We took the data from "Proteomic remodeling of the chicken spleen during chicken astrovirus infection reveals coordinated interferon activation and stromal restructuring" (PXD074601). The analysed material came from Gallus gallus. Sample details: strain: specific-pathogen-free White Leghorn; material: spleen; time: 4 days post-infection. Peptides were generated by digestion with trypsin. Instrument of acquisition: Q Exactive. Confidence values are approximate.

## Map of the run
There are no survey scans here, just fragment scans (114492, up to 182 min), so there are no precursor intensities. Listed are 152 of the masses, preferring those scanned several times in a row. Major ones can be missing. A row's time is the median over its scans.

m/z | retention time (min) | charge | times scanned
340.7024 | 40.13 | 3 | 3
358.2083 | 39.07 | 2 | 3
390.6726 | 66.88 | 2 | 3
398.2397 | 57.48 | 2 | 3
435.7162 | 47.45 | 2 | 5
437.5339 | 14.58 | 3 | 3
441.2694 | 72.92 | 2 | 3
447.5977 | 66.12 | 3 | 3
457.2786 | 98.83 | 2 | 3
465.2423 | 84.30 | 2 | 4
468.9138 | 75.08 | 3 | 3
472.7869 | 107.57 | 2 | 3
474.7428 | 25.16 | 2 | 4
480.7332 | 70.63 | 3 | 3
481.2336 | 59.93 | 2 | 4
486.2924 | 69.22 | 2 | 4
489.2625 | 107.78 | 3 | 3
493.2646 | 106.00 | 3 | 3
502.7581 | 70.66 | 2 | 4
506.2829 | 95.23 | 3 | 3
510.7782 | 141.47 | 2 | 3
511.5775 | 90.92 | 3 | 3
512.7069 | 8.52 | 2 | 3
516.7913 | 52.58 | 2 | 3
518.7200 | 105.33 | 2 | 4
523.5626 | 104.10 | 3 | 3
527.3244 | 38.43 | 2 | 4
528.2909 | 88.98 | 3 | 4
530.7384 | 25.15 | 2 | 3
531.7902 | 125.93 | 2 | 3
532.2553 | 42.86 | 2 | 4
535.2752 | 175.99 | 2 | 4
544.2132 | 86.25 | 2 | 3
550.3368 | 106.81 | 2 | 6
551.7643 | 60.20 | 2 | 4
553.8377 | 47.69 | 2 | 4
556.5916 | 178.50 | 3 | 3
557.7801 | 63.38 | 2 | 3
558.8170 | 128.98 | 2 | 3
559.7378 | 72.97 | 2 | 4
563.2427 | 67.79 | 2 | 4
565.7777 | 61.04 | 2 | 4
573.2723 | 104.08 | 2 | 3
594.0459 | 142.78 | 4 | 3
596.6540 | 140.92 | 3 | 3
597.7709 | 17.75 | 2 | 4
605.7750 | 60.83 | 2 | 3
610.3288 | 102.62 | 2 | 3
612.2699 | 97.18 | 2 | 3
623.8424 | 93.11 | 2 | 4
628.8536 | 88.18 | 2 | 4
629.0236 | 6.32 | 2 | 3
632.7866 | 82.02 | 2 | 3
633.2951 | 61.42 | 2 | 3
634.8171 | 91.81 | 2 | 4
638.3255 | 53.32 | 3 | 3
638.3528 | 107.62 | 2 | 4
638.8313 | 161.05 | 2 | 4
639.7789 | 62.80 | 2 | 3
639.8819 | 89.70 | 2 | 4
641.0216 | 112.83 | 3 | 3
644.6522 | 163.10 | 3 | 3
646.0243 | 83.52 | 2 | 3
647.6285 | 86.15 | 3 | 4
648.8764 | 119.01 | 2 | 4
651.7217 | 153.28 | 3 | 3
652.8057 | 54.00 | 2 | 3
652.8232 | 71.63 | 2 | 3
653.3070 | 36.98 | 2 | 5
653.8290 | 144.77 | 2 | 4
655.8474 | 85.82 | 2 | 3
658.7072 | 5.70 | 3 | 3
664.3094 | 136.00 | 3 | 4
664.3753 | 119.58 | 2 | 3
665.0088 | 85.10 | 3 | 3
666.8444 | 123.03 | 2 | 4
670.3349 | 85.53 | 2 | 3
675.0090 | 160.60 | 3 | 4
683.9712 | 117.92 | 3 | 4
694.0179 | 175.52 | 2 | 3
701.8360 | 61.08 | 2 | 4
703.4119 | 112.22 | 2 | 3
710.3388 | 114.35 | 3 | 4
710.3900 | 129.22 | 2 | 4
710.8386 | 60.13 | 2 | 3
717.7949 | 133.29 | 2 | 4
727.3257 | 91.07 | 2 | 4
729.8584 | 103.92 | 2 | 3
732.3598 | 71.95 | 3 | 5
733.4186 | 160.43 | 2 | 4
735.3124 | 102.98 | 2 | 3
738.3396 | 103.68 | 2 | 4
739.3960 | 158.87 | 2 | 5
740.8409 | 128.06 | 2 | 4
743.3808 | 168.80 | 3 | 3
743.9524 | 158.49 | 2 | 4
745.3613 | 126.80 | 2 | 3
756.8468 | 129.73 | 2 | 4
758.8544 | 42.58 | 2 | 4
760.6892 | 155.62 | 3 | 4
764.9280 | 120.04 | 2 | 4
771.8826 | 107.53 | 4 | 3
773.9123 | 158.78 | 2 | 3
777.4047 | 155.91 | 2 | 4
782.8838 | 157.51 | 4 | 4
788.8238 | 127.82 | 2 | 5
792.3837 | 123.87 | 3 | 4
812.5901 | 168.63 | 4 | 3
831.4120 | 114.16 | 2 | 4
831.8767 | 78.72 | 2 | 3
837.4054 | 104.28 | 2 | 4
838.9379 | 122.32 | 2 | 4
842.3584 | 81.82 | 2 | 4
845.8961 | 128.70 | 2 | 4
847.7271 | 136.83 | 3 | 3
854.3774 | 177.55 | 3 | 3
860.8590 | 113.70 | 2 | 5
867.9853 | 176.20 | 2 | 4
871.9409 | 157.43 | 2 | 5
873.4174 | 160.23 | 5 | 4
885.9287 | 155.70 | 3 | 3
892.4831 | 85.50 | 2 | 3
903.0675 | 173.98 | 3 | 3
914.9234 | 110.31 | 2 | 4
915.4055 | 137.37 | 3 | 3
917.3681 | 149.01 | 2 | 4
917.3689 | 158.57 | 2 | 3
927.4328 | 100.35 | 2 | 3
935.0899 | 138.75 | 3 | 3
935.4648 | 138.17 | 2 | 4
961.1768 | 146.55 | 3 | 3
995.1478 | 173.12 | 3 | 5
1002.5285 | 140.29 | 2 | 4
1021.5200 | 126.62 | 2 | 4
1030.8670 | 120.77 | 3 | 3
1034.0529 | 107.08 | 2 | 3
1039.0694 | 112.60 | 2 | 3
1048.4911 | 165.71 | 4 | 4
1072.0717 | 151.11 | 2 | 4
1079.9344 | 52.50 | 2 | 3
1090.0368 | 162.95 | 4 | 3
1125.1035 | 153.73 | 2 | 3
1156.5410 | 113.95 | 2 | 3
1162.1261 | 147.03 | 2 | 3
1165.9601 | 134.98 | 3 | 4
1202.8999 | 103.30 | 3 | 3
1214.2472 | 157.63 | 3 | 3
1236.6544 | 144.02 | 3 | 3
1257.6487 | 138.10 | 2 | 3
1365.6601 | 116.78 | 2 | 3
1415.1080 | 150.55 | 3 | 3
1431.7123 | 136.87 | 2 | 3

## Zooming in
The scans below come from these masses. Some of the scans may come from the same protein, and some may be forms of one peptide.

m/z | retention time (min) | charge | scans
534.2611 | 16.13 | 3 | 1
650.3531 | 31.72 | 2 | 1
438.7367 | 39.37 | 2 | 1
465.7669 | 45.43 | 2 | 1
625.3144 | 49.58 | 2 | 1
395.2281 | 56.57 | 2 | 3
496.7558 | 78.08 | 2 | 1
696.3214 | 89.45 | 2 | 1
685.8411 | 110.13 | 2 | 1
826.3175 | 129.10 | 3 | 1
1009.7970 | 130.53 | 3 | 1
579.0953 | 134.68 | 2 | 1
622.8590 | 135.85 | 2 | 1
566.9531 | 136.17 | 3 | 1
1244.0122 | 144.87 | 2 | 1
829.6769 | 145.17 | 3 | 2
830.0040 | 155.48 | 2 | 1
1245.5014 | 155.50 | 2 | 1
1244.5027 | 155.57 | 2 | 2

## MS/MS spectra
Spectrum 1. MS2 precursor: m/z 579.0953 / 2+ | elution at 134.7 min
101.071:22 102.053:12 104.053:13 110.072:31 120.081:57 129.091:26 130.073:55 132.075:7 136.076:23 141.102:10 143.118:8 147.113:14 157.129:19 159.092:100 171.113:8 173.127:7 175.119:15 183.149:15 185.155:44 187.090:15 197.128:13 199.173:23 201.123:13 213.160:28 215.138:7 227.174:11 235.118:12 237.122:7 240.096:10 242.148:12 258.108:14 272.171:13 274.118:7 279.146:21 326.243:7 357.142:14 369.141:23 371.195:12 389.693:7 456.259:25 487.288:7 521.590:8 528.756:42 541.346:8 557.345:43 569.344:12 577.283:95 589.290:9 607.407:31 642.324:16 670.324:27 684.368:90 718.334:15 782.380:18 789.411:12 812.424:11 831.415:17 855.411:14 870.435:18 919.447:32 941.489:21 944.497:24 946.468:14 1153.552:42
Hits: unassigned

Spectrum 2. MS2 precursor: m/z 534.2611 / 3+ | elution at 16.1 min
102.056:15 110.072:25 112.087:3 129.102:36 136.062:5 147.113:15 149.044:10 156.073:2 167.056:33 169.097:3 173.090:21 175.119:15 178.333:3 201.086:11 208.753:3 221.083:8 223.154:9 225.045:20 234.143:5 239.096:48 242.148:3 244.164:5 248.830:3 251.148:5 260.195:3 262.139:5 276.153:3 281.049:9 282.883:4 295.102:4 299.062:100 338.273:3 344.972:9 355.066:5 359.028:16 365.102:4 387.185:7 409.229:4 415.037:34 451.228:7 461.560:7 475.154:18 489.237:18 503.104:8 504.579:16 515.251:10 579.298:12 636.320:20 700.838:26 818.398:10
Hits: none found

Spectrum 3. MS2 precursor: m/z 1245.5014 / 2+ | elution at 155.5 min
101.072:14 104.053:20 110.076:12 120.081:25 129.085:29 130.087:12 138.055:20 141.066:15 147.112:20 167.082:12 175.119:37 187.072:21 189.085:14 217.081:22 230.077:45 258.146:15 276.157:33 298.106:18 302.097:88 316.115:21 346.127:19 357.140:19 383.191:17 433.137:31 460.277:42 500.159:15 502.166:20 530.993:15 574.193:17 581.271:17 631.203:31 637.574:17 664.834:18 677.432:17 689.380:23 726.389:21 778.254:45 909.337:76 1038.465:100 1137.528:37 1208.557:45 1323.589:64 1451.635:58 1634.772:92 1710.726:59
Hits:
  N[+0.9840]ADMSEEMQQDAVEC[+45.9877]ATQALEK via the M+2 peak (prob. 0.90)
From: Dynein light chain (RCJMB04_3n18, Q5F412)
Peak identities: imm. Q (101.072), imm. M (104.053), y1-NH3 (130.087), y1 (147.112), b2 (187.072), internal SE-CO (189.085), internal SE (217.081), y2-H2O (258.146), y2 (276.157), b3 (302.097), internal SEE (346.127), b4 (433.137), y4 (460.277), b5-H2O (502.166), b6-H2O (631.203), y6 (689.380), b7 (778.254), y9 (1038.465), y10 (1137.528), y11 (1208.557), y12 (1323.589), y13 (1451.635), y15 (1710.726)

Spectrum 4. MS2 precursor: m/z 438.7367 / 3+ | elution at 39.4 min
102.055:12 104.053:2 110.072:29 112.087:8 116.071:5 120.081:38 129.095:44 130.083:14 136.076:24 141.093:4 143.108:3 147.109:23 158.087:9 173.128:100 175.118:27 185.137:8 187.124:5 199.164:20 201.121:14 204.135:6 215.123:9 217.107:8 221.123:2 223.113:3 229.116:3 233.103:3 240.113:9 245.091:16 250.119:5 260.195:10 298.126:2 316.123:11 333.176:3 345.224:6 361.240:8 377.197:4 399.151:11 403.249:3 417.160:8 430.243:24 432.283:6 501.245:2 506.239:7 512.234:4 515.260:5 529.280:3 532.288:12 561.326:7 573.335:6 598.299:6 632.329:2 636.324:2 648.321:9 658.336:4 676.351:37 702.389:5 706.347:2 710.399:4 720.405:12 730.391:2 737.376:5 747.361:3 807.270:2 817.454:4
Hits: none found
Seems to contain ions of: RFVEIGR (2+, m/z 438.76): y1 (175.118), y3 (345.224), b3 (403.249), b4 (532.288), y5 (573.335), b6 (702.389), y6 (720.405)

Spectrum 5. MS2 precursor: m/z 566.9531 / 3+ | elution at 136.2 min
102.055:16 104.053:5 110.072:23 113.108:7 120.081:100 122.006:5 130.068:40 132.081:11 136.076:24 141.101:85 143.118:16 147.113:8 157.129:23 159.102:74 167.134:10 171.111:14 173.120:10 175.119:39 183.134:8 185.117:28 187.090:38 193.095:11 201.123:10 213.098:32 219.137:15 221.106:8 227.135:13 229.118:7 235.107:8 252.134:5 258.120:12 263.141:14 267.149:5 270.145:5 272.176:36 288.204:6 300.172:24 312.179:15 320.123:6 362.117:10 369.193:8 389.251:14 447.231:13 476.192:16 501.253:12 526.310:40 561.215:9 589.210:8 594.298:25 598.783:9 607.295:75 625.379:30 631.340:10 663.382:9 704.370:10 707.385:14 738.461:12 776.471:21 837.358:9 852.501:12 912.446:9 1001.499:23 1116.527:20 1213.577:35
Hits:
  LWSVPDC[+45.9877]NLVHTLR (prob. 0.99)
From: U4/U6 small nuclear ribonucleoprotein Prp4 (PRPF4, A0A8V1AGK5)
Peak identities: imm. H (110.072), y1 (175.119), a2 (272.176), y2 (288.204), b2 (300.172), b3-H2O (369.193), y3 (389.251), y8(2+) (501.253), y4 (526.310), internal PDC[+45.9877]NL (589.210), y10-NH3(2+) (598.783), y10(2+) (607.295), y5 (625.379), y6 (738.461), y7 (852.501), y8 (1001.499), y9 (1116.527), y10 (1213.577)

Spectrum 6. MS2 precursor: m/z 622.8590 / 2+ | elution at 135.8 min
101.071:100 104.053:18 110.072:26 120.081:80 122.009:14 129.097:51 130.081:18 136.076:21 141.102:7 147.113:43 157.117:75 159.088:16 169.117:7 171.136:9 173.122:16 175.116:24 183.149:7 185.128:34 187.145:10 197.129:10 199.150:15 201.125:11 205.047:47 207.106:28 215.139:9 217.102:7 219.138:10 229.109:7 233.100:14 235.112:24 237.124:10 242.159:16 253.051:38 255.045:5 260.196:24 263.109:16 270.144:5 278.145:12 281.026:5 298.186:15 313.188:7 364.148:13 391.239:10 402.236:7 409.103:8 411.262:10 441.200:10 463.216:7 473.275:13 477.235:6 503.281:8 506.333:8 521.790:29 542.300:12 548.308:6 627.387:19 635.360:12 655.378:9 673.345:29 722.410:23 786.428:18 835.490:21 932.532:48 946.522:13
Hits:
  ALQPSILMLMK (prob. 0.98)
From: COMM domain-containing protein 5 (COMMD5, Q5ZM89)
Peak identities: imm. Q (101.071), imm. M (104.053), y1 (147.113), b2 (185.128), b3 (313.188), y3 (391.239), y9-H2O(2+) (521.790), y5 (635.360), y7 (835.490), y8 (932.532)

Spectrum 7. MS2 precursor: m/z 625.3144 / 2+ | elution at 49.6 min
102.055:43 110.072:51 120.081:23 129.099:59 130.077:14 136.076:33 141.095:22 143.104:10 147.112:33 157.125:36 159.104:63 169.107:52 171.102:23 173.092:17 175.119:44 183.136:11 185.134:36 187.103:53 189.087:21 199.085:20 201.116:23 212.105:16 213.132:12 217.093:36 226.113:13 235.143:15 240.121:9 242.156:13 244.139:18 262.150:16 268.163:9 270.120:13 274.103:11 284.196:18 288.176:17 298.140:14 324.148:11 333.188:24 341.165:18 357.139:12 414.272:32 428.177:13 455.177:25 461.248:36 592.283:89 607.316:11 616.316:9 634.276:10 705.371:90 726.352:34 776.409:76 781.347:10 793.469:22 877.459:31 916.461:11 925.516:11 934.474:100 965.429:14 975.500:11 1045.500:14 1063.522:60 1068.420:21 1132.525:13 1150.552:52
Hits:
  VSEGTALMQASR (prob. 0.99)
From: COMM domain-containing protein 5 (COMMD5, Q5ZM89)
Peak identities: imm. E (102.055), y1 (175.119), y2-H2O (244.139), y2 (262.150), internal SEG (274.103), b3-H2O (298.140), y3 (333.188), y4 (461.248), y5 (592.283), y6 (705.371), y7 (776.409), y8 (877.459), y9-H2O (916.461), y9 (934.474), y10 (1063.522), y11 (1150.552)

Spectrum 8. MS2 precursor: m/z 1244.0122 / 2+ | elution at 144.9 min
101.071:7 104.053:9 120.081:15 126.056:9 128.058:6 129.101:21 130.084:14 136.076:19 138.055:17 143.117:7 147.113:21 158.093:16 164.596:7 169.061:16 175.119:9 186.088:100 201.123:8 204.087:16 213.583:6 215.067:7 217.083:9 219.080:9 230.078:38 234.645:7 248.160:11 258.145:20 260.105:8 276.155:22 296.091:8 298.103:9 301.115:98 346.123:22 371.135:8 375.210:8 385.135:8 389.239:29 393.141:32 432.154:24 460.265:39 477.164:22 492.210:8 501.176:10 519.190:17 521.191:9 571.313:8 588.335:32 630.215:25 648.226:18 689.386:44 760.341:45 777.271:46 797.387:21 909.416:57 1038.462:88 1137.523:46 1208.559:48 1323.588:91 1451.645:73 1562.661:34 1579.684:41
Hits:
  NADMSEEMQQDAVEC[+45.9877]ATQALEK (prob. 0.99)
From: Dynein light chain (RCJMB04_3n18, Q5F412)
Peak identities: imm. Q (101.071), imm. M (104.053), y1-H2O (129.101), y1-NH3 (130.084), y1 (147.113), a2 (158.093), b2-NH3 (169.061), b2 (186.088), internal SE (217.083), internal MS (219.080), y2-H2O (258.145), internal MQ (260.105), y2 (276.155), b3 (301.115), internal SEE (346.123), y3 (389.239), b4 (432.154), internal MSEE (477.164), b5-H2O (501.176), b5 (519.190), y5-NH3 (571.313), y5 (588.335), b6-H2O (630.215), b6 (648.226), y6 (689.386), b7 (777.271), y8 (909.416), y9 (1038.462), y10 (1137.523), y11 (1208.559), y12 (1323.588), y13 (1451.645), y14-NH3 (1562.661), y14 (1579.684)

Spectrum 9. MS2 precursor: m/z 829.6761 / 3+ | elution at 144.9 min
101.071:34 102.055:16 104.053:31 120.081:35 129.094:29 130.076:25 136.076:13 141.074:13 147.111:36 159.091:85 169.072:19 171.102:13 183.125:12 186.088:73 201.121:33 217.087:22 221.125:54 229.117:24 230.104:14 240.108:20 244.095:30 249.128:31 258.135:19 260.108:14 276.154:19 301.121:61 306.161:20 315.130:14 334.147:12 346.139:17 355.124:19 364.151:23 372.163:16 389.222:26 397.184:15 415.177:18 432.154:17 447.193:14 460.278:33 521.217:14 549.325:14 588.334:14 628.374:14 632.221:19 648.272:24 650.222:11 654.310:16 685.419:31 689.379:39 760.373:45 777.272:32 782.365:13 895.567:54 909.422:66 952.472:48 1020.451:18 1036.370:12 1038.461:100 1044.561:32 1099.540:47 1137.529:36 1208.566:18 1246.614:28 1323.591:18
The same neutral mass as scan 8, at another charge and at about the same time. Shared peaks include scan 8's y2, y5, y6, y8, y9, y10, y11 and y12.
Hits:
  NADMSEEMQQDAVEC[+45.9877]ATQALEK (prob. 0.99)
From: Dynein light chain (RCJMB04_3n18, Q5F412)
Peak identities: imm. Q (101.071), imm. E (102.055), imm. M (104.053), y1 (147.111), b2 (186.088), y2 (276.154), internal QDA (315.130), b4 (432.154), y4 (460.278), y5 (588.334), y6 (689.379), b7 (777.272), y8 (909.422), y9-H2O (1020.451), b9 (1036.370), y9 (1038.461), y10 (1137.529), y11 (1208.566), y12 (1323.591)

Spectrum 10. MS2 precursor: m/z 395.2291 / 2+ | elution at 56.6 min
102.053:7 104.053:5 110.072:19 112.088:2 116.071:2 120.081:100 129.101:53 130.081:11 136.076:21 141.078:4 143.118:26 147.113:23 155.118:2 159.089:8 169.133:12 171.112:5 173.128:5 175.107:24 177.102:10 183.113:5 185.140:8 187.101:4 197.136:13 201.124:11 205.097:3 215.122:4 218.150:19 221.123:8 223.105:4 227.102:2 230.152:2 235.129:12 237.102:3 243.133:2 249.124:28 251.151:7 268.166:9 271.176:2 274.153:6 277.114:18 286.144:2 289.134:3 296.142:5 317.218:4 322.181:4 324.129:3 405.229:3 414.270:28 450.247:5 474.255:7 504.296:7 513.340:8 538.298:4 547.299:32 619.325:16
Hits:
  FEVPVAK (prob. 0.98)
From: COMM domain-containing protein 5 (COMMD5, Q5ZM89)
Peak identities: imm. F (120.081), y1-H2O (129.101), y1 (147.113), y2-NH3 (201.124), y2 (218.150), a2 (249.124), internal PVA (268.166), y3 (317.218), y4 (414.270), y5 (513.340)

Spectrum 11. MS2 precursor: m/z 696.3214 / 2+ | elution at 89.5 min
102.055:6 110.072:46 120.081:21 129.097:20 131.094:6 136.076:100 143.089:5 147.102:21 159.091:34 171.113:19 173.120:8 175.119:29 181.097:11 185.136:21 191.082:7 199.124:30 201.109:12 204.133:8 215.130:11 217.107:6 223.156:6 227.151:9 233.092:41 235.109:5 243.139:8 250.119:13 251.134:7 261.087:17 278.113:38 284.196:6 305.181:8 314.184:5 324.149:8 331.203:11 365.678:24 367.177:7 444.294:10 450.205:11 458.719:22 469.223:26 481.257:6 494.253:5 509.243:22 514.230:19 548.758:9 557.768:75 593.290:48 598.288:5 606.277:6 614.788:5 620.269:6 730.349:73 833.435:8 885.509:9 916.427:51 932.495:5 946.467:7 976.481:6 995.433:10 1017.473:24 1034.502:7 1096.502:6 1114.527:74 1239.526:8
Hits:
  YNPTWHC[+45.9877]IVGR (prob. 0.99)
From: Dynein light chain (RCJMB04_3n18, Q5F412)
Peak identities: imm. H (110.072), imm. Y (136.076), imm. W (159.091), y1 (175.119), a2 (250.119), b2-NH3 (261.087), b2 (278.113), y3-NH3 (314.184), y6(2+) (365.678), y4 (444.294), y7-NH3(2+) (450.205), y7(2+) (458.719), y8(2+) (509.243), y9-H2O(2+) (548.758), y9(2+) (557.768), y5 (593.290), y10-NH3(2+) (606.277), y10(2+) (614.788), y6 (730.349), y7 (916.427), y8 (1017.473), y9 (1114.527)

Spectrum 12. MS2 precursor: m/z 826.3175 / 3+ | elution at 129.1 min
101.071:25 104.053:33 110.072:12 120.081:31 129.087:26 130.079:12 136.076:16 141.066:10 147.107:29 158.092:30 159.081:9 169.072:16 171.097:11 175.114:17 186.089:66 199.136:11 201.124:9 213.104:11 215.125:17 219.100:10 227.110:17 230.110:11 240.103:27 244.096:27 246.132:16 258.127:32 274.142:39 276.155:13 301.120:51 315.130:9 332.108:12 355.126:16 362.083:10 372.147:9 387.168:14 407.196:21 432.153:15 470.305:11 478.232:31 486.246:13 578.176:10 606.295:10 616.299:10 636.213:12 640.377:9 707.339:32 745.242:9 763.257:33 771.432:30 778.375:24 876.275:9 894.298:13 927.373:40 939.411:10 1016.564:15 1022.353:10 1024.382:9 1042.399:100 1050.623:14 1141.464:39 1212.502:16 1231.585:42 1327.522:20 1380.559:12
Hits:
  NADMSEDMQQDAVDC[+45.9877]ATQAMEK (prob. 0.99)
From: a variant or close relative of Dynein light chain (RCJMB04_3n18, Q5F412)
Peak identities: imm. Q (101.071), imm. M (104.053), a2 (158.092), b2 (186.089), y2 (276.155), internal QDA (315.130), internal SED (332.108), y3 (407.196), b4 (432.153), y4 (478.232), y5 (606.295), y6 (707.339), b7-H2O (745.242), b7 (763.257), y7 (778.375), b8-H2O (876.275), b8 (894.298), y8 (927.373), b9 (1022.353), y9-H2O (1024.382), y9 (1042.399), y10 (1141.464), y11 (1212.502), y12 (1327.522)

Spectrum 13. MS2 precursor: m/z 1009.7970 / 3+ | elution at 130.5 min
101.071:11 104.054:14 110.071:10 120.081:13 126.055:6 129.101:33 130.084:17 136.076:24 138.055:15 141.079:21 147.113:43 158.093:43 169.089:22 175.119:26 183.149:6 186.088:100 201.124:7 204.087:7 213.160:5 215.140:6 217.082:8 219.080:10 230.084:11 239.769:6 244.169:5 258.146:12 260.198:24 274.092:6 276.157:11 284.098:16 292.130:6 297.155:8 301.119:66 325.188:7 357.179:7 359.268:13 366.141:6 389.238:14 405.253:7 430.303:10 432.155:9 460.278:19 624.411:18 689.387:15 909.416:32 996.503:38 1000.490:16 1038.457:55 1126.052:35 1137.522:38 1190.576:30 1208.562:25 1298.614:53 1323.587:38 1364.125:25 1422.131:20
Against scan 8, this peptide measures about 540.36 Da heavier. Shared peaks include that scan's y2, y3, y6, y8, y9, y10, y11 and y12.
Hits:
  KAVIKN[+0.9840]ADMSEEMQQDAVEC[+45.9877]ATQALEK (prob. 0.60)
  KAVIKNADMSEEMQ[+0.9840]QDAVEC[+45.9877]ATQALEK (prob. 0.10)
  KAVIKNADMSEEMQQ[+0.9840]DAVEC[+45.9877]ATQALEK (prob. 0.10)
  KAVIKNADMSEEMQQDAVEC[+45.9877]ATQALEK via the M+1 peak (prob. 0.05)
Deamidation and a 13C precursor both add about 1 Da.
From: Dynein light chain (RCJMB04_3n18, Q5F412)
Peak identities for the leading candidate: imm. Q (101.071), imm. M (104.054), y1-H2O (129.101), y1-NH3 (130.084), y1 (147.113), y2-H2O (258.146), y2 (276.157), y3 (389.238), y4 (460.278), y6 (689.387), y8 (909.416), y9 (1038.457), y10 (1137.522), y11 (1208.562), y12 (1323.587)

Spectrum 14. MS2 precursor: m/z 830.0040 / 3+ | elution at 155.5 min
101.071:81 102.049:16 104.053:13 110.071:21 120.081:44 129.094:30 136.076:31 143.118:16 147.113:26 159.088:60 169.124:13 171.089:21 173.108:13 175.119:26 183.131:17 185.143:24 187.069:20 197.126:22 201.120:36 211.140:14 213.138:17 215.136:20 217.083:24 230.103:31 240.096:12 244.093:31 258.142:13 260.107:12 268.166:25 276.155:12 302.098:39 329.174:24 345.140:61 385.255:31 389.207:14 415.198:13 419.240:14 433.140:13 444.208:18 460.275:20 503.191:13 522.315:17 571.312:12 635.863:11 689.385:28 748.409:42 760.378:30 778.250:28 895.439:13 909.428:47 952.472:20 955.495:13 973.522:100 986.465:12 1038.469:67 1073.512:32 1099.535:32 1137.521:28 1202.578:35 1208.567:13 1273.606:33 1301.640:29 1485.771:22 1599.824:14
Compared with scan 8, this peptide measures about 0.98 Da heavier. The peaks in common include that scan's y1, y2, y6, y8, y9, y10 and y11. Shifted by that mass: that scan's b2 to 187.069, b3 to 302.098, b4 to 433.140, b7 to 778.250.
Hits:
  N[+0.9840]ADMSEEMQQDAVEC[+45.9877]ATQALEK (prob. 0.95)
From: Dynein light chain (RCJMB04_3n18, Q5F412)
Peak identities: imm. Q (101.071), imm. M (104.053), y1 (147.113), b2 (187.069), y2-H2O (258.142), y2 (276.155), b3 (302.098), b4 (433.140), y4 (460.275), internal MQQD (503.191), y5-NH3 (571.312), y6 (689.385), b7 (778.250), y8 (909.428), y9 (1038.469), y10 (1137.521), y11 (1208.567)

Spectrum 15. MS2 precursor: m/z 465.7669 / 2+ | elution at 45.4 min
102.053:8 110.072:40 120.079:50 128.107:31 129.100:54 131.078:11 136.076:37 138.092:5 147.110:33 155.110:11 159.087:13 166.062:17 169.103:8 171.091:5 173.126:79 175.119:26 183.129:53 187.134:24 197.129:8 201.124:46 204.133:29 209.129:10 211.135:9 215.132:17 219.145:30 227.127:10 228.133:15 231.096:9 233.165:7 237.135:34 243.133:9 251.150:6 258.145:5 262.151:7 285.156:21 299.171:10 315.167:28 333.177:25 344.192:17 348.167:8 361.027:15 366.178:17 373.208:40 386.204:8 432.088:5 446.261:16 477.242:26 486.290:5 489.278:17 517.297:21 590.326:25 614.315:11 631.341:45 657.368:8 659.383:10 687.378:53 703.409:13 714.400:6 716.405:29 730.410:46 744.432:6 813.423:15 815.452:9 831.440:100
Hits:
  VTVNALEGK (prob. 0.99)
From: COMM domain-containing protein 5 (COMMD5, Q5ZM89)
Peak identities: a2 (173.126), b2 (201.124), y2 (204.133), internal VNA (285.156), internal NAL (299.171), y3-H2O (315.167), y3 (333.177), internal TVNA (386.204), y4 (446.261), y5 (517.297), y6-NH3 (614.315), y6 (631.341), y7 (730.410)
Probably mixed in: ITEVIPEK (2+, m/z 464.77): y3 (373.208), y4 (486.290), y6 (714.400), y7 (815.452)

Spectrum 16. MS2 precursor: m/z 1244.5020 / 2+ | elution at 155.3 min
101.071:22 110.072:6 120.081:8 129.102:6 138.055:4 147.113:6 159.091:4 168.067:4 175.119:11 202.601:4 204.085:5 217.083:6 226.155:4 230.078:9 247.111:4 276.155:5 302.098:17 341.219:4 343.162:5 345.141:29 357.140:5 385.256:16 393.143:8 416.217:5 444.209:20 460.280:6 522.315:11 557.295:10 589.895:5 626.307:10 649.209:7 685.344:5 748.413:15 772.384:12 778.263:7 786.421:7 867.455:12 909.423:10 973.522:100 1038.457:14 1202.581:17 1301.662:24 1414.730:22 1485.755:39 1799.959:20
The same neutral mass as scan 14, at another charge and at about the same time. Shared peaks include that scan's b3, b7, y1, y2, y4, y8 and y9.
Hits:
  N[+0.9840]ADMSEEMQQDAVEC[+45.9877]ATQALEK (prob. 0.85)
From: Dynein light chain (RCJMB04_3n18, Q5F412)
Peak identities: imm. Q (101.071), y1-H2O (129.102), y1 (147.113), y2 (276.155), b3 (302.098), y4 (460.280), b6 (649.209), b7 (778.263), y8 (909.423), y9 (1038.457)

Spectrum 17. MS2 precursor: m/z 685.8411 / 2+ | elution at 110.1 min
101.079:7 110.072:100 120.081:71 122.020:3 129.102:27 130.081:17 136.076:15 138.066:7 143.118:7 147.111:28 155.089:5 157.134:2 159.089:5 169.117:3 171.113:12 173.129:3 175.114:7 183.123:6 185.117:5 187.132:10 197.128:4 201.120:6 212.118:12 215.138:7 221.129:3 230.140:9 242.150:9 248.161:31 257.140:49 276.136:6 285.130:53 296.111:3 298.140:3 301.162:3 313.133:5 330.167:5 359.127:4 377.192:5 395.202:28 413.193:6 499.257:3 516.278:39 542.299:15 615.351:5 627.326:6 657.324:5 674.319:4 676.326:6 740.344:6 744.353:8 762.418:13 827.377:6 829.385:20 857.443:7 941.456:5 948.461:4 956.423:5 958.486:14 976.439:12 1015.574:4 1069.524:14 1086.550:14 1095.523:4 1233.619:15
Hits:
  HFQTLSDFFTK (prob. 0.99)
From: Apolipoprotein A2 (APOA2, A0A8V1AEU3)
Peak identities: imm. H (110.072), imm. F (120.081), y1-H2O (129.102), y1 (147.111), internal TL-H2O (197.128), internal TL (215.138), y2 (248.161), a2 (257.140), internal FQ (276.136), b2 (285.130), b3 (413.193), y4 (542.299), b5 (627.326), y5 (657.324), y6 (744.353), b7 (829.385), y7 (857.443), y8-NH3 (941.456), y8 (958.486), y9-NH3 (1069.524), y9 (1086.550), y10 (1233.619)

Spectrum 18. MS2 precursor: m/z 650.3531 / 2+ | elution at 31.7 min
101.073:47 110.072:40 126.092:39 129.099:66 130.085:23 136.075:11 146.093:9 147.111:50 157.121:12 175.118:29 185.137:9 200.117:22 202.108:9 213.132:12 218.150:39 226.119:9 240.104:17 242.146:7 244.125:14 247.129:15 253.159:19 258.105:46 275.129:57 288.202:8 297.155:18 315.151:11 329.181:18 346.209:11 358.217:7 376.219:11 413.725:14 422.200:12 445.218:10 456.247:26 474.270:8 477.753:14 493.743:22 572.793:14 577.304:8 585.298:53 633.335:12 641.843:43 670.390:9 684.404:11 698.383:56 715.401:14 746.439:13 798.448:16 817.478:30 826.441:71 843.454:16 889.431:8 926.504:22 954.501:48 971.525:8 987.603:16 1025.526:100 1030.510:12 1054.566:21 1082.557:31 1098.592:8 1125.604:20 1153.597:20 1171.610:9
Hits:
  LRADEIQQQAK (prob. 0.99)
From: Apolipoprotein A2 (APOA2, A0A8V1AEU3)
Peak identities: y1-NH3 (130.085), y1 (147.111), y2 (218.150), y3-NH3 (329.181), y3 (346.209), b7(2+) (413.725), y4 (474.270), b8(2+) (477.753), b10(2+) (577.304), b5 (585.298), precursor-NH3(2+) (641.843), a6 (670.390), b6 (698.383), a7 (798.448), b7 (826.441), a8 (926.504), b8 (954.501), y9 (1030.510), a9 (1054.566), b9 (1082.557), a10 (1125.604), b10 (1153.597)

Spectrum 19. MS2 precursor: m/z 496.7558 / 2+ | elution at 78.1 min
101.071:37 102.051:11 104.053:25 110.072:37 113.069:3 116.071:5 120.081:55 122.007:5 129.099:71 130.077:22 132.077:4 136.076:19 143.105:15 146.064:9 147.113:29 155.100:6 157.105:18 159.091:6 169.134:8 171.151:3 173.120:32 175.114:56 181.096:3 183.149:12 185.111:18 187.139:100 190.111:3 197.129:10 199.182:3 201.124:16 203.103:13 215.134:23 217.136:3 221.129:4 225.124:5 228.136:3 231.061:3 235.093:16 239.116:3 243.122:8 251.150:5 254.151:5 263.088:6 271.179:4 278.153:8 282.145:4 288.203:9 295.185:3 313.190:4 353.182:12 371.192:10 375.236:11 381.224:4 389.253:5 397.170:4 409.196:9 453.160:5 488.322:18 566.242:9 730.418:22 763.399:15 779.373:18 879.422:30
Hits:
  LC[+45.9877]NQLSIR (prob. 0.75)
From: Large ribosomal subunit protein mL48 (MRPL48, A0A8V0XDI5), if the peptide is right
Peak identities: imm. Q (101.071), a2 (235.093), b2 (263.088), y2-NH3 (271.179), y2 (288.203), y3 (375.236), y4 (488.322), y6 (730.418), y7 (879.422)

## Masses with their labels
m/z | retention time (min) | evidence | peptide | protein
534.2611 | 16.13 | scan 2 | unlabelled | -
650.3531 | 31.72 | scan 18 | LRADEIQQQAK | APOA2
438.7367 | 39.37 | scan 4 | unlabelled | -
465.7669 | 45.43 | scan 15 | VTVNALEGK | COMMD5
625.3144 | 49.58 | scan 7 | VSEGTALMQASR | COMMD5
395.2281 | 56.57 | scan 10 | FEVPVAK | COMMD5
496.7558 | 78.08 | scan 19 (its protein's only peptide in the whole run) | LC[+45.9877]NQLSIR (uncertain) | MRPL48, if the peptide is right (rests on one peptide)
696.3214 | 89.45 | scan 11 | YNPTWHC[+45.9877]IVGR | Dynein light chain (Q5F412)
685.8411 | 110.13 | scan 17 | HFQTLSDFFTK | APOA2
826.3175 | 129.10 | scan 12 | NADMSEDMQQDAVDC[+45.9877]ATQAMEK | a variant or close relative of Dynein light chain (Q5F412)
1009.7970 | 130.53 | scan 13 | KAVIKN[+0.9840]ADMSEEMQQDAVEC[+45.9877]ATQALEK (uncertain) | Dynein light chain (Q5F412)
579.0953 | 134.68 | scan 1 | unlabelled | -
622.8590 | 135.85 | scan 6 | ALQPSILMLMK | COMMD5
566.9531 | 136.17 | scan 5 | LWSVPDC[+45.9877]NLVHTLR | PRPF4
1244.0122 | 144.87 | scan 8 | NADMSEEMQQDAVEC[+45.9877]ATQALEK | Dynein light chain (Q5F412)
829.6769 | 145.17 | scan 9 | NADMSEEMQQDAVEC[+45.9877]ATQALEK | Dynein light chain (Q5F412)
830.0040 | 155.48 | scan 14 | N[+0.9840]ADMSEEMQQDAVEC[+45.9877]ATQALEK | Dynein light chain (Q5F412)
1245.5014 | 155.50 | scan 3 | N[+0.9840]ADMSEEMQQDAVEC[+45.9877]ATQALEK via the M+2 peak | Dynein light chain (Q5F412)
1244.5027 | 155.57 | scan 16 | N[+0.9840]ADMSEEMQQDAVEC[+45.9877]ATQALEK | Dynein light chain (Q5F412)

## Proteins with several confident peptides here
- Scans 3, 8, 9, 11, 12, 13, 14 and 16: 4 peptides of Dynein light chain (RCJMB04_3n18, Q5F412) or of its close relatives.
- Scans 6, 7, 10 and 15: 4 peptides of COMM domain-containing protein 5 (COMMD5, Q5ZM89). These scans cover residues 56-64, 139-150, 173-183 and 192-198 of its 226 residues.
- Scans 17 and 18: 2 peptides of Apolipoprotein A2 (APOA2, A0A8V1AEU3). These scans cover residues 46-56 and 62-72 of its 109 residues.